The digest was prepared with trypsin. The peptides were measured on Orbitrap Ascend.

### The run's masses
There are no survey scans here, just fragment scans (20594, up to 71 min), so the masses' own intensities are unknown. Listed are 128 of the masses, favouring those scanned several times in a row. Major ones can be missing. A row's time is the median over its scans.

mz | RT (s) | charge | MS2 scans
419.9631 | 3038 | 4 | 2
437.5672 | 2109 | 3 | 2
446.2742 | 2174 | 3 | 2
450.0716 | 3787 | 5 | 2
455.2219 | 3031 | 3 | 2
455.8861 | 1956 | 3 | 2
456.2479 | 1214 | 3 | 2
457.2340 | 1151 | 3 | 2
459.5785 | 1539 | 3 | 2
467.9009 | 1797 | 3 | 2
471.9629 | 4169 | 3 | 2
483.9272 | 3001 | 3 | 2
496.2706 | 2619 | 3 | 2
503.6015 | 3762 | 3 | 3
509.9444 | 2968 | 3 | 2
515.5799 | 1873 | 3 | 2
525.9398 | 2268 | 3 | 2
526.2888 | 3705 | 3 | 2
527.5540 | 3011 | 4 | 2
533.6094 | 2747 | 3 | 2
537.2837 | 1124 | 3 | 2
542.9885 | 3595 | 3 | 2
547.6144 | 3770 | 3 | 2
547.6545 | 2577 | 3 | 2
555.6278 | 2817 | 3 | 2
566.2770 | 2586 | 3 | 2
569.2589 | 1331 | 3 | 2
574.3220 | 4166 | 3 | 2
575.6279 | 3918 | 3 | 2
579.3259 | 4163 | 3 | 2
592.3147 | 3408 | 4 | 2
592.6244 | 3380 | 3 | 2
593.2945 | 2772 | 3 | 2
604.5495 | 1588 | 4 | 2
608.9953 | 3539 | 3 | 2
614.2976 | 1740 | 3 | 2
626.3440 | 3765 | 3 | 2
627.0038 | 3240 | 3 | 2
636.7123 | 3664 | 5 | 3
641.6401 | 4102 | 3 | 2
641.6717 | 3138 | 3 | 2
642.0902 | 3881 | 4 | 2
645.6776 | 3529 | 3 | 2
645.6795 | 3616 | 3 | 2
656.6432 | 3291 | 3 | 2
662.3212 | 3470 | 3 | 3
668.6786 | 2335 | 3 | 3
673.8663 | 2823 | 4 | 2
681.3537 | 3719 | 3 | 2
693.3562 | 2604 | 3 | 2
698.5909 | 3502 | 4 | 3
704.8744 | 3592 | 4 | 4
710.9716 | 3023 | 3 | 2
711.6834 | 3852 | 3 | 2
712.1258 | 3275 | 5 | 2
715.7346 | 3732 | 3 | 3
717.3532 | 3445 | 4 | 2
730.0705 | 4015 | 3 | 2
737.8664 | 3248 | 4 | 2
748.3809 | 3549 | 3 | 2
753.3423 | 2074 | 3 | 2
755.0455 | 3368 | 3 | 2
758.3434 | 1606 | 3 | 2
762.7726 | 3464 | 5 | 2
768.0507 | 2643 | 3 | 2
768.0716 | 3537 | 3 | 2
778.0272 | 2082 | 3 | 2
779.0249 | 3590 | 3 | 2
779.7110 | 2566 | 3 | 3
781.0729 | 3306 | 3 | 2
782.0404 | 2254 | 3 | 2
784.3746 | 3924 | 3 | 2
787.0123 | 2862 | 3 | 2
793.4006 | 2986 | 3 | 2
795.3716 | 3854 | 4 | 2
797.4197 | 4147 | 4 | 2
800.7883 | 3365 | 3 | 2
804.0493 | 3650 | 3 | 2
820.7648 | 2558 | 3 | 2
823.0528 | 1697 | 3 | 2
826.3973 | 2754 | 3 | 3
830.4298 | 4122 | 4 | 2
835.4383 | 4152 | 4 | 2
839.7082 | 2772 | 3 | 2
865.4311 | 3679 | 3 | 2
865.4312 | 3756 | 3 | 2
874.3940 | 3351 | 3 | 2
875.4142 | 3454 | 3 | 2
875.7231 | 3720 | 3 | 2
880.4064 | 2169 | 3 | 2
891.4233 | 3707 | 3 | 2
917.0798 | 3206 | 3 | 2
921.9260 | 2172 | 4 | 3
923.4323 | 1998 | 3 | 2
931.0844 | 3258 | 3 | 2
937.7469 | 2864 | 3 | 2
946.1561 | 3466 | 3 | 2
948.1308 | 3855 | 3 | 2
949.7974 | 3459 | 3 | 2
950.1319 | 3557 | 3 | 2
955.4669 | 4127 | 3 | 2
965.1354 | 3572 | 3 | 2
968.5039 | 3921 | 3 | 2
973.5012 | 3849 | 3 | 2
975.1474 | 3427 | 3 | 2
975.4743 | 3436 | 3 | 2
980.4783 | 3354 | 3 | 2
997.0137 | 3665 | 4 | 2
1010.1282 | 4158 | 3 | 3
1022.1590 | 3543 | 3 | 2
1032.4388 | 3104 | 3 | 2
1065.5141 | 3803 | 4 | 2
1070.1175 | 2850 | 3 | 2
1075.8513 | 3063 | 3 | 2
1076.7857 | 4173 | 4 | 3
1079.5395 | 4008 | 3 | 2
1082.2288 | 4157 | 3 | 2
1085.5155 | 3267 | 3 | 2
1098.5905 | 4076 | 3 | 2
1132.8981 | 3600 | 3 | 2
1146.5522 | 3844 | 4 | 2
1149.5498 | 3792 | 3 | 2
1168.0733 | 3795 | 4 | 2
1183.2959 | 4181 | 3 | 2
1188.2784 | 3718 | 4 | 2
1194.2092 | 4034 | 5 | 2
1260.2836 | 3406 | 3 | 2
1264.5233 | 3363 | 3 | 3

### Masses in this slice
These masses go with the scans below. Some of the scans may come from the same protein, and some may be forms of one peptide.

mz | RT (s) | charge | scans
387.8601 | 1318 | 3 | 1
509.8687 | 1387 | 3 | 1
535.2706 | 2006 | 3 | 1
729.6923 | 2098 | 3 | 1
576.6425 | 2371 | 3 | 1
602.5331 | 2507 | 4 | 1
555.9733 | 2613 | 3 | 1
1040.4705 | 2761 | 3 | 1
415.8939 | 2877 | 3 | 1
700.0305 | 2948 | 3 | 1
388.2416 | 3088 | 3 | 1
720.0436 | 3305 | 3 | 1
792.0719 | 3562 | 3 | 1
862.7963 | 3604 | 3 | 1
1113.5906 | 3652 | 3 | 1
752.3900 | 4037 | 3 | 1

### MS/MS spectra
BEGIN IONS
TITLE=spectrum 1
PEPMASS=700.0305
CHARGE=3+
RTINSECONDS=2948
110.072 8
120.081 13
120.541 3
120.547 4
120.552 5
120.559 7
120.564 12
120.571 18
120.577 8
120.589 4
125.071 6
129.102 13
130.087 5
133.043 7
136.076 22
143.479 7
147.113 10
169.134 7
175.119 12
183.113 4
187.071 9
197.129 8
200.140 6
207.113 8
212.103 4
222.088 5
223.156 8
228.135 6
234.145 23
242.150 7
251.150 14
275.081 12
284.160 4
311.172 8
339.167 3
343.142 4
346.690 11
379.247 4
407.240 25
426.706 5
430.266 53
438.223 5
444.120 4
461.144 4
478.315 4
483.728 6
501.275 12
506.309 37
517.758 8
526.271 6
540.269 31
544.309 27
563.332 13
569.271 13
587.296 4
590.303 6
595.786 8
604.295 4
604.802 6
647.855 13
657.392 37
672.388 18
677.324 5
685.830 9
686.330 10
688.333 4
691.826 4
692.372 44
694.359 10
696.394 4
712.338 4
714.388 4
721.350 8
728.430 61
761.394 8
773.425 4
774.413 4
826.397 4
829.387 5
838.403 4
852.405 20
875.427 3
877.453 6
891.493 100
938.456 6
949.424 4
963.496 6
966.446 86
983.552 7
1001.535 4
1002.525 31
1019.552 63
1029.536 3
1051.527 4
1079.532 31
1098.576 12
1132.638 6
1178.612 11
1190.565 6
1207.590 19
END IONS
Ions assigned:
mz,ion
147.113,y1
234.145,y2
430.266,y4
544.309,y5
657.392,y6
728.430,y7
891.493,y8
1019.552,y9
1132.638,y10
251.150,b2
407.240,b4
506.309,b5
563.332,b6
692.372,b7
346.690,b7^2
852.405,b8
426.706,b8^2
966.446,b9
483.728,b9^2
1079.532,b10
540.269,b10^2
1207.590,b11
604.295,b11^2
685.830,b12^2
721.350,b13^2
129.102,y1-H2O
130.087,y1-NH3
1001.535,y9-H2O
1002.525,y9-NH3
501.275,y9-H2O^2
949.424,b9-NH3
1190.565,b11-NH3
595.786,b11-NH3^2
712.338,b13-H2O^2
826.397,b15-NH3^2
223.156,a2
379.247,a4
478.315,a5
938.456,a9
694.359,prec-NH3^3
169.134,internal PV-CO
187.071,internal GE
197.129,internal PV
200.140,internal NI-CO
212.103,internal NP
228.135,internal NI
242.150,internal IQ
275.081,internal C(cam)N
284.160,internal PVS
311.172,internal NPV
461.144,internal GEC(cam)N
110.072,H immonium
133.043,C(cam) immonium
136.076,Y immonium
686.330,b12^2 13C
Likeliest peptide: HLGVVGEC(cam)NIQYALNPVSK, secure

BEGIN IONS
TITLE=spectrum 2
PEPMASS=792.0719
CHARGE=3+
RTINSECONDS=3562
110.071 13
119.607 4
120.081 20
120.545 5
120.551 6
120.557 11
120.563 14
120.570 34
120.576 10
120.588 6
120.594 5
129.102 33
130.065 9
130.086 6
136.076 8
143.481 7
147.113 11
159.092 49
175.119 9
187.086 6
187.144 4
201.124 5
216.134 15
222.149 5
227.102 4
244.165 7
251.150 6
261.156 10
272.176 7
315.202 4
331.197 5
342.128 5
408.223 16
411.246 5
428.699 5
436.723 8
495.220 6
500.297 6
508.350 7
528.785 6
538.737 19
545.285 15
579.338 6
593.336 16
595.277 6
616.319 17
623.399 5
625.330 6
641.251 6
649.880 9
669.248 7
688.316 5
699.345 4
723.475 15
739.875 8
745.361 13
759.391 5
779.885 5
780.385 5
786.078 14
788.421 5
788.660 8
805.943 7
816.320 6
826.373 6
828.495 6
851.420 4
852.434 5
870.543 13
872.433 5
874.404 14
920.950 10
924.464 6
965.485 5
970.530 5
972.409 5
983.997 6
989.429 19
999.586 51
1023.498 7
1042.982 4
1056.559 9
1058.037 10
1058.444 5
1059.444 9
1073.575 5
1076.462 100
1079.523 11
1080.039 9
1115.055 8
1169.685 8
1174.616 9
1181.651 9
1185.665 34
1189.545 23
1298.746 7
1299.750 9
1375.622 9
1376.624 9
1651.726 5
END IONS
Ions assigned:
mz,ion
147.113,y1
723.475,y5
870.543,y6
999.586,y7
500.297,y7^2
1185.665,y9
593.336,y9^2
1056.559,y17^2
1189.545,b10
595.277,b10^2
1375.622,b12
688.316,b12^2
1651.726,b14
826.373,b14^2
129.102,y1-H2O
130.086,y1-NH3
786.078,prec-H2O^3
110.071,H immonium
120.081,F immonium
136.076,Y immonium
1376.624,b12 13C
Likeliest peptide: DFDLAITEHFADEFK(me2)TK(me2)YK, uncertain

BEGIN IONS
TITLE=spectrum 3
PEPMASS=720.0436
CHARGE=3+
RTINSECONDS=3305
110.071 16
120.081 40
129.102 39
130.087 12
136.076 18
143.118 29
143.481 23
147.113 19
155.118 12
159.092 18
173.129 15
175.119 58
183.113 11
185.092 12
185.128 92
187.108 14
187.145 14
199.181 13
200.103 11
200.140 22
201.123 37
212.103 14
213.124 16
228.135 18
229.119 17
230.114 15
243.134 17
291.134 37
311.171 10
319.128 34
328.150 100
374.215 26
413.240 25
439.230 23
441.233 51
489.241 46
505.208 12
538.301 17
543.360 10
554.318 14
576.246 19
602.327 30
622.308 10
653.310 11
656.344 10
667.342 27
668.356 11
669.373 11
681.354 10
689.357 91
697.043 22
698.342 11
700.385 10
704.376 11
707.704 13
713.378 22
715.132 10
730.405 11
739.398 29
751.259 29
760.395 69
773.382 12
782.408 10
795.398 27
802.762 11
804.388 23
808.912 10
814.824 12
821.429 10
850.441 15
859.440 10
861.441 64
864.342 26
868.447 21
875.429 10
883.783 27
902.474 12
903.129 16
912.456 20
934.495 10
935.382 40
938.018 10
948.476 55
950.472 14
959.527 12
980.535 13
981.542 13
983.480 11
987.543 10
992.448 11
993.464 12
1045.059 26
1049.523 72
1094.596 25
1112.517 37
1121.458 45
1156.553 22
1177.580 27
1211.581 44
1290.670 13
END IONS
Ions assigned: none
Likeliest peptide: not identified

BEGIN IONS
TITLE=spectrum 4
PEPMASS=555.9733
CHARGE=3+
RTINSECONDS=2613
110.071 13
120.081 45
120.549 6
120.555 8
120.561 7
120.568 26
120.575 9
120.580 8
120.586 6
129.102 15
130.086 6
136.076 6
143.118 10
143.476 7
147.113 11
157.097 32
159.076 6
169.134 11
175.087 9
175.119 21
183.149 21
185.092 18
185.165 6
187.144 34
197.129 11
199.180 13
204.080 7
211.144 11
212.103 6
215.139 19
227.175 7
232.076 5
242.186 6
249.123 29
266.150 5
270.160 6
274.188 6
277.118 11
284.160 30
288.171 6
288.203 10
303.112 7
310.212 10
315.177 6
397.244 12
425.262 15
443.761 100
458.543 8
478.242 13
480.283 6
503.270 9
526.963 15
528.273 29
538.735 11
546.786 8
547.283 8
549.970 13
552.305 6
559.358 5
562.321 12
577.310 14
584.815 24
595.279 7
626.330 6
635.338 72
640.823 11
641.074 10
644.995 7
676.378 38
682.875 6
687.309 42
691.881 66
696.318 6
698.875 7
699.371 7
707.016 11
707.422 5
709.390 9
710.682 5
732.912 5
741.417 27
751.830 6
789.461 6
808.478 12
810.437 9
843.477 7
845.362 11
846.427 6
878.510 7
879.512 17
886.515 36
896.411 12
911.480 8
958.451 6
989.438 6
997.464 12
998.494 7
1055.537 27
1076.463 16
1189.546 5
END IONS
Ions assigned:
mz,ion
175.119,y1
288.203,y2
425.262,y3
562.321,y4
709.390,y5
810.437,y6
911.480,y7
1055.537,y9
528.273,y9^2
584.815,y10^2
635.338,y11^2
691.881,y12^2
741.417,y13^2
526.963,y14^3
185.092,b2
284.160,b3
397.244,b4
626.330,y11-H2O^2
682.875,y12-H2O^2
266.150,b3-H2O
480.283,b5-H2O
157.097,a2
549.970,prec-H2O^3
310.212,internal PVL
110.071,H immonium
120.081,F immonium
Likeliest peptide: SPVLTLGSTTFHHIR, secure

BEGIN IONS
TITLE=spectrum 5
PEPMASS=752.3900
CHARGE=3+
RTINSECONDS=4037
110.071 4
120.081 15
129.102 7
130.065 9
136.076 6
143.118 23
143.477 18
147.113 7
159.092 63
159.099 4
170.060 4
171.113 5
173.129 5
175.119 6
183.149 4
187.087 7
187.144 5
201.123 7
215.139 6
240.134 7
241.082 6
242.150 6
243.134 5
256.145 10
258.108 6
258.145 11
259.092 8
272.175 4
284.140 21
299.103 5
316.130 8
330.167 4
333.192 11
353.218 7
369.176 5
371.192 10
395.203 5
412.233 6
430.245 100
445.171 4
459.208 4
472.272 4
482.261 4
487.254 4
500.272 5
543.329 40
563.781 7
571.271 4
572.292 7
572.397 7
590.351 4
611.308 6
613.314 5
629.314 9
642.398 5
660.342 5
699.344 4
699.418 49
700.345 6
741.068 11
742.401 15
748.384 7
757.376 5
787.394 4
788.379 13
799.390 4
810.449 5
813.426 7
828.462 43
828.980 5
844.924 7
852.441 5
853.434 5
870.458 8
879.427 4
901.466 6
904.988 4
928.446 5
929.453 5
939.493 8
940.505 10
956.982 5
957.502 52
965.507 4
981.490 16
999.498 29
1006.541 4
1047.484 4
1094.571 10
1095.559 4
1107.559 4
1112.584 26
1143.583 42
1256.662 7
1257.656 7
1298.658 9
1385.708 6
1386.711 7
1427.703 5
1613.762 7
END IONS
Ions assigned:
mz,ion
147.113,y1
333.192,y2
430.245,y3
543.329,y4
642.398,y5
699.418,y6
828.462,y7
957.502,y8
1143.583,y9
572.292,y9^2
1256.662,y10
1385.708,y11
171.113,b2
258.145,b3
500.272,b5
629.314,b6
742.401,b7
870.458,b8
999.498,b9
1112.584,b10
1298.658,b11
1427.703,b12
1613.762,b14
129.102,y1-H2O
412.233,y3-H2O
810.449,y7-H2O
939.493,y8-H2O
563.781,y9-NH3^2
748.384,y12-H2O^2
240.134,b3-H2O
353.218,b4-H2O
482.261,b5-H2O
611.308,b6-H2O
852.441,b8-H2O
853.434,b8-NH3
981.490,b9-H2O
1094.571,b10-H2O
1095.559,b10-NH3
143.118,a2
173.129,internal LS-CO
201.123,internal LS
215.139,internal LE-CO
241.082,internal EE-H2O
242.150,internal IQ
243.134,internal LE
256.145,internal PW-CO
258.108,internal QE
259.092,internal EE
284.140,internal PW
316.130,internal WE
330.167,internal SLE
371.192,internal EIQ
445.171,internal WEE
459.208,internal SLEE
159.092,W immonium
1257.656,y10 13C
1386.711,y11 13C
Likeliest peptide: GLSLEEIQELWEEGVLPWK, secure

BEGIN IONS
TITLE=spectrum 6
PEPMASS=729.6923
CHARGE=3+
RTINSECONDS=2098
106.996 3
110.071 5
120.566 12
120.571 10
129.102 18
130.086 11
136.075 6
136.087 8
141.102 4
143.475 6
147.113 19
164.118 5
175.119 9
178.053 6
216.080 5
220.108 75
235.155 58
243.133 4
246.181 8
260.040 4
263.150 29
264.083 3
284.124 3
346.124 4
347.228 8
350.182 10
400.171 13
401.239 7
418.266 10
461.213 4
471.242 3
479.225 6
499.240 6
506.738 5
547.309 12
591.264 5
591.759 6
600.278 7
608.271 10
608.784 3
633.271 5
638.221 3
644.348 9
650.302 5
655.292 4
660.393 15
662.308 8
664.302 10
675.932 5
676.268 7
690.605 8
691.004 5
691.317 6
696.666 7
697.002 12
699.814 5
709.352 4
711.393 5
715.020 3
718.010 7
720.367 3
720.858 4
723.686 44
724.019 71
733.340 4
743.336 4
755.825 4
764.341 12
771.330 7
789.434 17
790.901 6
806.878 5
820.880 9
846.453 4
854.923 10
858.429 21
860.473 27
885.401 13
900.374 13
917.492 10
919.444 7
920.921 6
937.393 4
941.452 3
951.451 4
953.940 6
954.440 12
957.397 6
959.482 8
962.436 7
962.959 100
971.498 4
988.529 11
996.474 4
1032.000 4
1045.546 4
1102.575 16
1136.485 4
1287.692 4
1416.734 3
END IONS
Ions assigned:
mz,ion
147.113,y1
246.181,y2
347.228,y3
418.266,y4
547.309,y5
400.171,b3
820.880,b13^2
885.401,b14^2
920.921,b15^2
129.102,y1-H2O
130.086,y1-NH3
401.239,y4-NH3
962.436,b16-H2O^2
243.133,a2
723.686,prec-H2O^3
724.019,prec-NH3^3
110.071,H immonium
Likeliest peptide: (ac)-DIEM(ox)C(cam)QWLLKHGAEATVK, outside chance / (ac)-DIEMC(cam)QW(ox)LLKHGAEATVK, outside chance

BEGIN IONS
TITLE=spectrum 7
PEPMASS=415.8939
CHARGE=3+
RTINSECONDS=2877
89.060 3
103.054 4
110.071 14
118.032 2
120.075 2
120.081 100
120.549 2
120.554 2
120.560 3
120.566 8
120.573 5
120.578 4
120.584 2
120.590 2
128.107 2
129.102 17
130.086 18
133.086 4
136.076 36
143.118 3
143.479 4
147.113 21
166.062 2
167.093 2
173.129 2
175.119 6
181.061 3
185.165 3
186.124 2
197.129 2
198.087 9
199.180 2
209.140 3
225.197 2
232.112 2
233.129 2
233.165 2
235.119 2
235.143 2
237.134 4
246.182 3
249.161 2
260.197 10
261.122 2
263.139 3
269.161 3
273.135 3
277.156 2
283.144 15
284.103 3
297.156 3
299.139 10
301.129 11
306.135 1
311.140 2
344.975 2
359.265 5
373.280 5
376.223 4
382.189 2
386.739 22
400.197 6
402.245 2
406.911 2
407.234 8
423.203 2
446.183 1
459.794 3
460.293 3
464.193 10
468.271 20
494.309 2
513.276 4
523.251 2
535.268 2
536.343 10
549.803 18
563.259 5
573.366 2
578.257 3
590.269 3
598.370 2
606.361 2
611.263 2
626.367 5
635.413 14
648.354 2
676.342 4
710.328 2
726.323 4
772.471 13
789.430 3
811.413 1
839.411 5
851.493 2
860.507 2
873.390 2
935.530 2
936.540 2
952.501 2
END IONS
Ions assigned:
mz,ion
147.113,y1
260.197,y2
373.280,y3
536.343,y4
635.413,y5
772.471,y6
386.739,y6^2
935.530,y7
468.271,y7^2
549.803,y8^2
311.140,b2
611.263,b4
306.135,b4^2
710.328,b5
873.390,b6
129.102,y1-H2O
130.086,y1-NH3
283.144,a2
209.140,internal HV-CO
235.143,internal VY-CO
237.134,internal HV
249.161,internal YL-CO
263.139,internal VY
273.135,internal YH-CO
277.156,internal YL
301.129,internal YH
376.223,internal VYL
400.197,internal YHV
464.193,internal YYH
563.259,internal YYHV
110.071,H immonium
120.081,F immonium
136.076,Y immonium
936.540,y7 13C
Likeliest peptide: FYYHVYLLK, secure

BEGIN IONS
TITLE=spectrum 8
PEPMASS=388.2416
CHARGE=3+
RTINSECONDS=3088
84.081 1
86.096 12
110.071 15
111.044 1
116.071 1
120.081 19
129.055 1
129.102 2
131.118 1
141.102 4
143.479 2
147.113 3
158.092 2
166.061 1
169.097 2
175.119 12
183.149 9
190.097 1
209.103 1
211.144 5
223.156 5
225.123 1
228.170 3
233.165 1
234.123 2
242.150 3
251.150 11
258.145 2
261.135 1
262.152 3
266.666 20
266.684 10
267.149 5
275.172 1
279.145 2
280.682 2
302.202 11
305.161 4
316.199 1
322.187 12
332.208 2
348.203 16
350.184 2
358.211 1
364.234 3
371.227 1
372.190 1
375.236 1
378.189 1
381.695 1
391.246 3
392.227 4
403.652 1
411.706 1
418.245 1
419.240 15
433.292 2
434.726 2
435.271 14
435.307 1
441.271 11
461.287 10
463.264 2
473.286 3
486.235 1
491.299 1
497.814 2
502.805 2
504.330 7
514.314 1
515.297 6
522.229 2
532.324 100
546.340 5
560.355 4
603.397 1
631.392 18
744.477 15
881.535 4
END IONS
Ions assigned:
mz,ion
175.119,y1
322.187,y2
435.271,y3
744.477,y6
881.535,y7
441.271,y7^2
497.814,y8^2
546.340,y9^2
169.097,b2
419.240,b4
532.324,b5
266.666,b5^2
631.392,b6
316.199,b6^2
158.092,y1-NH3
305.161,y2-NH3
418.245,y3-NH3
515.297,y4-NH3
514.314,b5-H2O
141.102,a2
391.246,a4
504.330,a5
603.397,a6
183.149,internal PL-CO
211.144,internal PL
223.156,internal LH-CO
251.150,internal LH
348.203,internal PLH
358.211,internal PLF
364.234,internal LHI
461.287,internal PLHI
560.355,internal PLHIV
86.096,L/I immonium
110.071,H immonium
120.081,F immonium
Likeliest peptide: APLHIVPLFR, secure

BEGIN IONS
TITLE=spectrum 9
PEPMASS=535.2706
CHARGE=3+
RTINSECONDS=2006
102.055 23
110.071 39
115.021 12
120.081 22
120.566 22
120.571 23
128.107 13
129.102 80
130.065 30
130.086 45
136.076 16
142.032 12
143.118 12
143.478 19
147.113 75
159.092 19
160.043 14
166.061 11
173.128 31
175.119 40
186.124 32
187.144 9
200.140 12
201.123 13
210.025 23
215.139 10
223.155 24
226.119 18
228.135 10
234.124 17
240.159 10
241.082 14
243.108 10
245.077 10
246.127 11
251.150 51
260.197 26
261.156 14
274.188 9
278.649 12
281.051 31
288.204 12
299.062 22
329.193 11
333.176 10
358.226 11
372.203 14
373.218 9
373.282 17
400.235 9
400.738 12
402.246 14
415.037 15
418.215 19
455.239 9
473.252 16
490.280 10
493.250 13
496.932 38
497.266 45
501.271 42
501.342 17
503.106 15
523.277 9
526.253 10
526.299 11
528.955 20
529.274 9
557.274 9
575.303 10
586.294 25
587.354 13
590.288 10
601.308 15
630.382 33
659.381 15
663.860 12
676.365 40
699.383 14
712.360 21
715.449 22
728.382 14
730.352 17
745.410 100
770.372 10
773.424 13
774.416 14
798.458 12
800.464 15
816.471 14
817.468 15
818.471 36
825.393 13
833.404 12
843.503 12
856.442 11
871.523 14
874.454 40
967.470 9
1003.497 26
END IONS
Ions assigned:
mz,ion
147.113,y1
260.197,y2
373.282,y3
187.144,y3^2
501.342,y4
630.382,y5
745.410,y6
874.454,y7
1003.497,y8
186.124,b2
372.203,b3
473.252,b4
601.308,b5
730.352,b6
129.102,y1-H2O
130.086,y1-NH3
728.382,y6-NH3
856.442,y7-H2O
493.250,y8-H2O^2
557.274,y9-H2O^2
455.239,b4-H2O
102.055,E immonium
159.092,W immonium
Likeliest peptide: GKWTQEEDEQLLK, secure

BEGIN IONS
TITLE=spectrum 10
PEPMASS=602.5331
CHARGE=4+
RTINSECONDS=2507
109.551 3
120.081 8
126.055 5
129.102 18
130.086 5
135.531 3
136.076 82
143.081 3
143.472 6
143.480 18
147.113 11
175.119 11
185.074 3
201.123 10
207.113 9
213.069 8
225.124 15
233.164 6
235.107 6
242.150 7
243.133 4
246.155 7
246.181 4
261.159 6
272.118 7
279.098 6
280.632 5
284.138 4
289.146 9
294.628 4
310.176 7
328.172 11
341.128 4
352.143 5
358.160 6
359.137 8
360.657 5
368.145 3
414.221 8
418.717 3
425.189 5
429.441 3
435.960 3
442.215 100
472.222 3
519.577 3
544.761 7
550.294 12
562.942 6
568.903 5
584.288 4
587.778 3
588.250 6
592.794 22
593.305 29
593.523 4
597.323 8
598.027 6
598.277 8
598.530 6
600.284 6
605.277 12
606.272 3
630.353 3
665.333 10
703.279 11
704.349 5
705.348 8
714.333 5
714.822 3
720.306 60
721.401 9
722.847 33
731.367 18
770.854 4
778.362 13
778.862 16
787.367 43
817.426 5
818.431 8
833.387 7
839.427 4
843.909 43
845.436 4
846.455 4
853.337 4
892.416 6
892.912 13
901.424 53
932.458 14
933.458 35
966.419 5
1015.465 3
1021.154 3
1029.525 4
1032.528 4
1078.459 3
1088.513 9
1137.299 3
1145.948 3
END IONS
Ions assigned:
mz,ion
147.113,y1
310.176,y2
593.305,y4
721.401,y5
418.717,y6^2
1088.513,y8
544.761,y8^2
665.333,y10^2
722.847,y11^2
787.367,y12^2
843.909,y13^2
562.942,y13^3
901.424,y14^2
328.172,b3
442.215,b4
605.277,b5
720.306,b6
360.657,b6^2
833.387,b7
129.102,y1-H2O
130.086,y1-NH3
714.333,y11-NH3^2
778.362,y12-H2O^2
892.416,y14-H2O^2
892.912,y14-NH3^2
425.189,b4-NH3
588.250,b5-NH3
294.628,b5-NH3^2
703.279,b6-NH3
352.143,b6-NH3^2
414.221,a4
598.027,prec-NH3^4
225.124,internal LE-H2O
242.150,internal LQ
243.133,internal LE
279.098,internal YD
284.138,internal PW
358.160,internal DLE
136.076,Y immonium
598.277,prec-NH3^4 13C
598.530,prec-NH3^4 13C2
778.862,y12-H2O^2 13C
Likeliest peptide: RGNNYDLEDLQHDDKPWYK via the M+1 peak, secure

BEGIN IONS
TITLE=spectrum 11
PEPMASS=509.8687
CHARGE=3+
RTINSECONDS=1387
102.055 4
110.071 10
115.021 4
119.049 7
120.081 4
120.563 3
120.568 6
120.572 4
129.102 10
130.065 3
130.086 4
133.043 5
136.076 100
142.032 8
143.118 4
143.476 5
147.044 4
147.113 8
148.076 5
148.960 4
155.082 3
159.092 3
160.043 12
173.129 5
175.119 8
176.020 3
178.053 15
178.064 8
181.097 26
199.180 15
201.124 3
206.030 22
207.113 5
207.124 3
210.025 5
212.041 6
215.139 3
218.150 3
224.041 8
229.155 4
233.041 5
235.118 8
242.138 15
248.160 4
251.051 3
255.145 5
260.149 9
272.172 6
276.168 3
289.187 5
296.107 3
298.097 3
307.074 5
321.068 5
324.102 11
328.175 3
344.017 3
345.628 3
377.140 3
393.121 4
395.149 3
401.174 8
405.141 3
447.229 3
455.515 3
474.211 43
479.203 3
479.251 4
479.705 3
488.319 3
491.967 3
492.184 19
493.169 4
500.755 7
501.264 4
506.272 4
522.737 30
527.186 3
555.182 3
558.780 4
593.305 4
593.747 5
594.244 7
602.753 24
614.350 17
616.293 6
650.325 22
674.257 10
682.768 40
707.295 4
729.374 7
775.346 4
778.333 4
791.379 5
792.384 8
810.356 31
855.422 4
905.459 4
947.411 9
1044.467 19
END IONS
Ions assigned:
mz,ion
175.119,y1
272.172,y2
506.272,y4
593.305,y5
650.325,y6
810.356,y7
947.411,y8
474.211,y8^2
1044.467,y9
522.737,y9^2
602.753,y10^2
682.768,y11^2
455.515,y11^3
324.102,b2
555.182,b9^2
255.145,y2-NH3
593.747,y10-H2O^2
594.244,y10-NH3^2
674.257,y11-NH3^2
296.107,a2
207.124,internal PH-CO
235.118,internal PH
298.097,internal HC(cam)
321.068,internal C(cam)C(cam)
395.149,internal C(cam)PH
110.071,H immonium
120.081,F immonium
133.043,C(cam) immonium
136.076,Y immonium
Likeliest peptide: YC(cam)C(cam)PHC(cam)GSSFPR, secure

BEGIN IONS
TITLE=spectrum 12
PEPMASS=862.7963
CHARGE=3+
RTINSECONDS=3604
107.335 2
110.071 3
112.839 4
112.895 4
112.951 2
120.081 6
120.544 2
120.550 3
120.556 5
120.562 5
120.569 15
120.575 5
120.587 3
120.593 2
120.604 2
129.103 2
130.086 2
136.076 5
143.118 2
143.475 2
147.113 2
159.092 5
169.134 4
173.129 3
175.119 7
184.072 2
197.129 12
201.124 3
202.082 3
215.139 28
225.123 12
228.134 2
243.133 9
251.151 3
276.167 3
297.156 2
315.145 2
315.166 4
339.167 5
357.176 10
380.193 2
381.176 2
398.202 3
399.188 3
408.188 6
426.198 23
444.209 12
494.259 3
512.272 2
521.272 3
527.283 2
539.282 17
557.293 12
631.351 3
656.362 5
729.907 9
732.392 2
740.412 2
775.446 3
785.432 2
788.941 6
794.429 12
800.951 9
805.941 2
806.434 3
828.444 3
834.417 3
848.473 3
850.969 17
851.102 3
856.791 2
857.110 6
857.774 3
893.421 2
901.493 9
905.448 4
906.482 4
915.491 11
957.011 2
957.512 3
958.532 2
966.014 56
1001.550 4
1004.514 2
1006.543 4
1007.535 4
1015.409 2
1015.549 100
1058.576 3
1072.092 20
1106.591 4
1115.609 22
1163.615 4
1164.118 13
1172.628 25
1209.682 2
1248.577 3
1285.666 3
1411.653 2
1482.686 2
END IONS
Ions assigned:
mz,ion
175.119,y1
901.493,y16^2
966.014,y17^2
1015.549,y18^2
1072.092,y19^2
444.209,b5
557.293,b6
656.362,b7
957.011,y17-H2O^2
1006.543,y18-H2O^2
426.198,b5-H2O
539.282,b6-H2O
143.118,a2
856.791,prec-H2O^3
173.129,internal VT-CO
201.124,internal VT
215.139,internal EI-CO
225.123,internal EI-H2O
243.133,internal EI
957.512,y17-H2O^2 13C
Likeliest peptide: LGSADLVEEIDSDGSK(cam)IVRVTGIR, outside chance / LGSADLVEEID(cam)SDGSKIVRVTGIR, outside chance / LGSADLVEEIDSD(cam)GSKIVRVTGIR, outside chance / LGSADLVEE(cam)IDSDGSKIVRVTGIR, outside chance

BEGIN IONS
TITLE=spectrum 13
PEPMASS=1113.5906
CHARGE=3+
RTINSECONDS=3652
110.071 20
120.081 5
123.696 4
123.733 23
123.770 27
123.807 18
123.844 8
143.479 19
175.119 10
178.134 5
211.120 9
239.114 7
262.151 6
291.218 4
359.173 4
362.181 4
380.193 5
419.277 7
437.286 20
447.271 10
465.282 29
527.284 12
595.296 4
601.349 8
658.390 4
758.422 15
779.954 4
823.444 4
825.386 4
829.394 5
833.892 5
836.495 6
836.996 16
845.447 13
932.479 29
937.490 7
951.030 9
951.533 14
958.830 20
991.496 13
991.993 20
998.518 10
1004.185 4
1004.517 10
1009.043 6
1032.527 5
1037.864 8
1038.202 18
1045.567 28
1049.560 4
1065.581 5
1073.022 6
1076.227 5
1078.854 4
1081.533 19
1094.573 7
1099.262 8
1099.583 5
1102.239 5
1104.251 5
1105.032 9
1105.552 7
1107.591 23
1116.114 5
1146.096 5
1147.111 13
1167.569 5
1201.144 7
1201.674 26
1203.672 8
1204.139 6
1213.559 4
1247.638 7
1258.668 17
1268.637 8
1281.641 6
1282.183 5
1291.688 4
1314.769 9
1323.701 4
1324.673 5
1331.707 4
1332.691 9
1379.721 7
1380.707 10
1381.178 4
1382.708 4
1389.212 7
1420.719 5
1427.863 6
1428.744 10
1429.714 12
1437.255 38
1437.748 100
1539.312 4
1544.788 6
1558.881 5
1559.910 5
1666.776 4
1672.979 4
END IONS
Ions assigned: none
Likeliest peptide: no reliable match

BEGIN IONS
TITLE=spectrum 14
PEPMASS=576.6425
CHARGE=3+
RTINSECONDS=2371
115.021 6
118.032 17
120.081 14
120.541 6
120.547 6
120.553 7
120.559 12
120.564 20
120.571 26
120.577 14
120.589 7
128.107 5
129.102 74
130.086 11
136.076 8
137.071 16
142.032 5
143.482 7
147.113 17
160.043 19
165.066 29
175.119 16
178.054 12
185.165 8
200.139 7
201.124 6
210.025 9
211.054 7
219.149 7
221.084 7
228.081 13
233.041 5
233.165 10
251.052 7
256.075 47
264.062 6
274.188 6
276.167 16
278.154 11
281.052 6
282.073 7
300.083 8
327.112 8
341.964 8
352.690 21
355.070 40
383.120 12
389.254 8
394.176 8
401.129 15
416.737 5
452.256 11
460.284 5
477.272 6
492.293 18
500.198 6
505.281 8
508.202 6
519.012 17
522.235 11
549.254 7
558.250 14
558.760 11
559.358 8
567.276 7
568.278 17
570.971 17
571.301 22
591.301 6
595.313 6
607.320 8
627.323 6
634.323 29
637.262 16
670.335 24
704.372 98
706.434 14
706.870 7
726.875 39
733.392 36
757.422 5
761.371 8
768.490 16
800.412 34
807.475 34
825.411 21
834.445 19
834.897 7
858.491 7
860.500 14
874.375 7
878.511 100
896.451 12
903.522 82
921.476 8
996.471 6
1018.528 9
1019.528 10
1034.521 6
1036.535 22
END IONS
Ions assigned:
mz,ion
175.119,y1
492.293,y4
607.320,y5
704.372,y6
352.690,y6^2
416.737,y7^2
452.256,y8^2
1018.528,y9
591.301,y10^2
670.335,y12^2
726.875,y13^2
800.412,y14^2
276.167,b2
389.254,b3
825.411,b7
896.451,b8
570.971,prec-NH3^3
120.081,F immonium
136.076,Y immonium
571.301,prec-NH3^3 13C
1019.528,y9 13C
Likeliest peptide: KFISAYDAKPDFVAR, secure

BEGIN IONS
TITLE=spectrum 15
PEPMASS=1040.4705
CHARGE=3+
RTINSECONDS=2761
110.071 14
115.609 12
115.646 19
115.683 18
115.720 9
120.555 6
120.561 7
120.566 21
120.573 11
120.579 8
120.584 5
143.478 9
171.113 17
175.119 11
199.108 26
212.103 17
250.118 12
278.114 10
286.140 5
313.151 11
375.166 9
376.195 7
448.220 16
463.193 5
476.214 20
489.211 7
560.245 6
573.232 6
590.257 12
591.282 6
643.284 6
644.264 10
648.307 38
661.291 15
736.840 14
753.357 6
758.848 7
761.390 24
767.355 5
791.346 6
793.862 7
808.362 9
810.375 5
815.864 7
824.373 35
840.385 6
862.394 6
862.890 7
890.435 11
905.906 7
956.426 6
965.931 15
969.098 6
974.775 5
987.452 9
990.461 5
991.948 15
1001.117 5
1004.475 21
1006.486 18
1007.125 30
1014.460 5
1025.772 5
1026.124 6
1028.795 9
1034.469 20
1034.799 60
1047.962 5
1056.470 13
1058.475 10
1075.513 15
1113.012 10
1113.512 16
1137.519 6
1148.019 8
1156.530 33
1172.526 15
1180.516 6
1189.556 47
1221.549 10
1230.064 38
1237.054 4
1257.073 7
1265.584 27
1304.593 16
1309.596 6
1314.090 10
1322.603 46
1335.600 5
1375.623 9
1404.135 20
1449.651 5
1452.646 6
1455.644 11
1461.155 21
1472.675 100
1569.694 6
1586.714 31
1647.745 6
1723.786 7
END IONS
Ions assigned:
mz,ion
175.119,y1
376.195,y3
591.282,y5
648.307,y6
761.390,y7
890.435,y8
1004.475,y9
1075.513,y10
1189.556,y11
1304.593,y12
1375.623,y13
1472.675,y14
736.840,y14^2
1586.714,y15
793.862,y15^2
1723.786,y16
862.394,y16^2
905.906,y17^2
956.426,y18^2
991.948,y19^2
1056.470,y20^2
1113.012,y21^2
1156.530,y22^2
1230.064,y23^2
1265.584,y24^2
1322.603,y25^2
1404.135,y26^2
1461.155,y27^2
199.108,b2
313.151,b3
476.214,b4
590.257,b5
661.291,b6
808.362,b7
1137.519,b10
1309.596,b12
767.355,b14^2
1647.745,b15
824.373,b15^2
965.931,b18^2
1058.475,b20^2
987.452,y9-NH3
1172.526,y11-NH3
1455.644,y14-NH3
1569.694,y15-NH3
1047.962,y20-NH3^2
1148.019,y22-NH3^2
1221.549,y23-NH3^2
1257.073,y24-NH3^2
1314.090,y25-NH3^2
1452.646,y27-NH3^2
573.232,b5-NH3
643.284,b6-H2O
644.264,b6-NH3
990.461,b9-H2O
815.864,b15-NH3^2
171.113,a2
448.220,a4
1034.469,prec-H2O^3
1034.799,prec-NH3^3
212.103,internal PN
250.118,internal NY-CO
278.114,internal NY
375.166,internal PNY
463.193,internal NYNA
489.211,internal PNYN
560.245,internal PNYNA
110.071,H immonium
862.890,y16^2 13C
1113.512,y21^2 13C
Likeliest peptide: TPNYNAFSLEATSHNPADNANELGSQSNR, secure

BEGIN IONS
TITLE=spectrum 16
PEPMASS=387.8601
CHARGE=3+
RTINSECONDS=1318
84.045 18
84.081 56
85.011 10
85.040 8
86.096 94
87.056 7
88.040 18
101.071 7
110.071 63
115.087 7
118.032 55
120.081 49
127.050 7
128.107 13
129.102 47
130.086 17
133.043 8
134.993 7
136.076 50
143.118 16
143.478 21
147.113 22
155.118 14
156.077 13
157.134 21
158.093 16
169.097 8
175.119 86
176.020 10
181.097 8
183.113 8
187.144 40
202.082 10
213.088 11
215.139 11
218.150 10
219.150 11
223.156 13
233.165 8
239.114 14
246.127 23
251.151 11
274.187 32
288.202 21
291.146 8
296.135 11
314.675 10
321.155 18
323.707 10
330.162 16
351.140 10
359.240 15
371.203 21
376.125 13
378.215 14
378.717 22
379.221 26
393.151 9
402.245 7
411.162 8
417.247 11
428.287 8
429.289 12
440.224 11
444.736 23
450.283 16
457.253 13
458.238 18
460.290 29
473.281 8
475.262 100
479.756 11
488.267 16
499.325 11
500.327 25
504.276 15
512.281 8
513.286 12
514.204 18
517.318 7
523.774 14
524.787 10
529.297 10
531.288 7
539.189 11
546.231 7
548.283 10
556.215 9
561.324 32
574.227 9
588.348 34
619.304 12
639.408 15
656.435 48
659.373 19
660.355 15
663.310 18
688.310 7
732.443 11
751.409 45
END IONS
Ions assigned:
mz,ion
175.119,y1
274.187,y2
475.262,y4
588.348,y5
751.409,y6
444.736,y7^2
523.774,y9^2
411.162,b4
574.227,b5
158.093,y1-NH3
371.203,y3-NH3
457.253,y4-H2O
458.238,y4-NH3
393.151,b4-H2O
556.215,b5-H2O
88.040,a1
546.231,a5
296.135,internal GTH
86.096,L/I immonium
87.056,N immonium
110.071,H immonium
136.076,Y immonium
Likeliest peptide: DGTHYLSNVR, secure

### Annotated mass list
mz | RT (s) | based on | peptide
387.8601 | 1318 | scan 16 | DGTHYLSNVR
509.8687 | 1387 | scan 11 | YC(cam)C(cam)PHC(cam)GSSFPR
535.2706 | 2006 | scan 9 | GKWTQEEDEQLLK
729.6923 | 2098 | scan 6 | (ac)-DIEM(ox)C(cam)QWLLKHGAEATVK (only a guess)
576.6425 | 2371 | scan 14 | KFISAYDAKPDFVAR
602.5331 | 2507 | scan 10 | RGNNYDLEDLQHDDKPWYK via the M+1 peak
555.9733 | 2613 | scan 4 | SPVLTLGSTTFHHIR
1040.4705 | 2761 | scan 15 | TPNYNAFSLEATSHNPADNANELGSQSNR
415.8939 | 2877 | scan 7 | FYYHVYLLK
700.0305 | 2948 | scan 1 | HLGVVGEC(cam)NIQYALNPVSK
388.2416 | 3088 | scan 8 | APLHIVPLFR
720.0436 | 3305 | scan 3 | no label
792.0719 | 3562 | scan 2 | DFDLAITEHFADEFK(me2)TK(me2)YK (only a guess)
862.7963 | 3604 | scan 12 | LGSADLVEEIDSDGSK(cam)IVRVTGIR (only a guess)
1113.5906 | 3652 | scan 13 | no label
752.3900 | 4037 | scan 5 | GLSLEEIQELWEEGVLPWK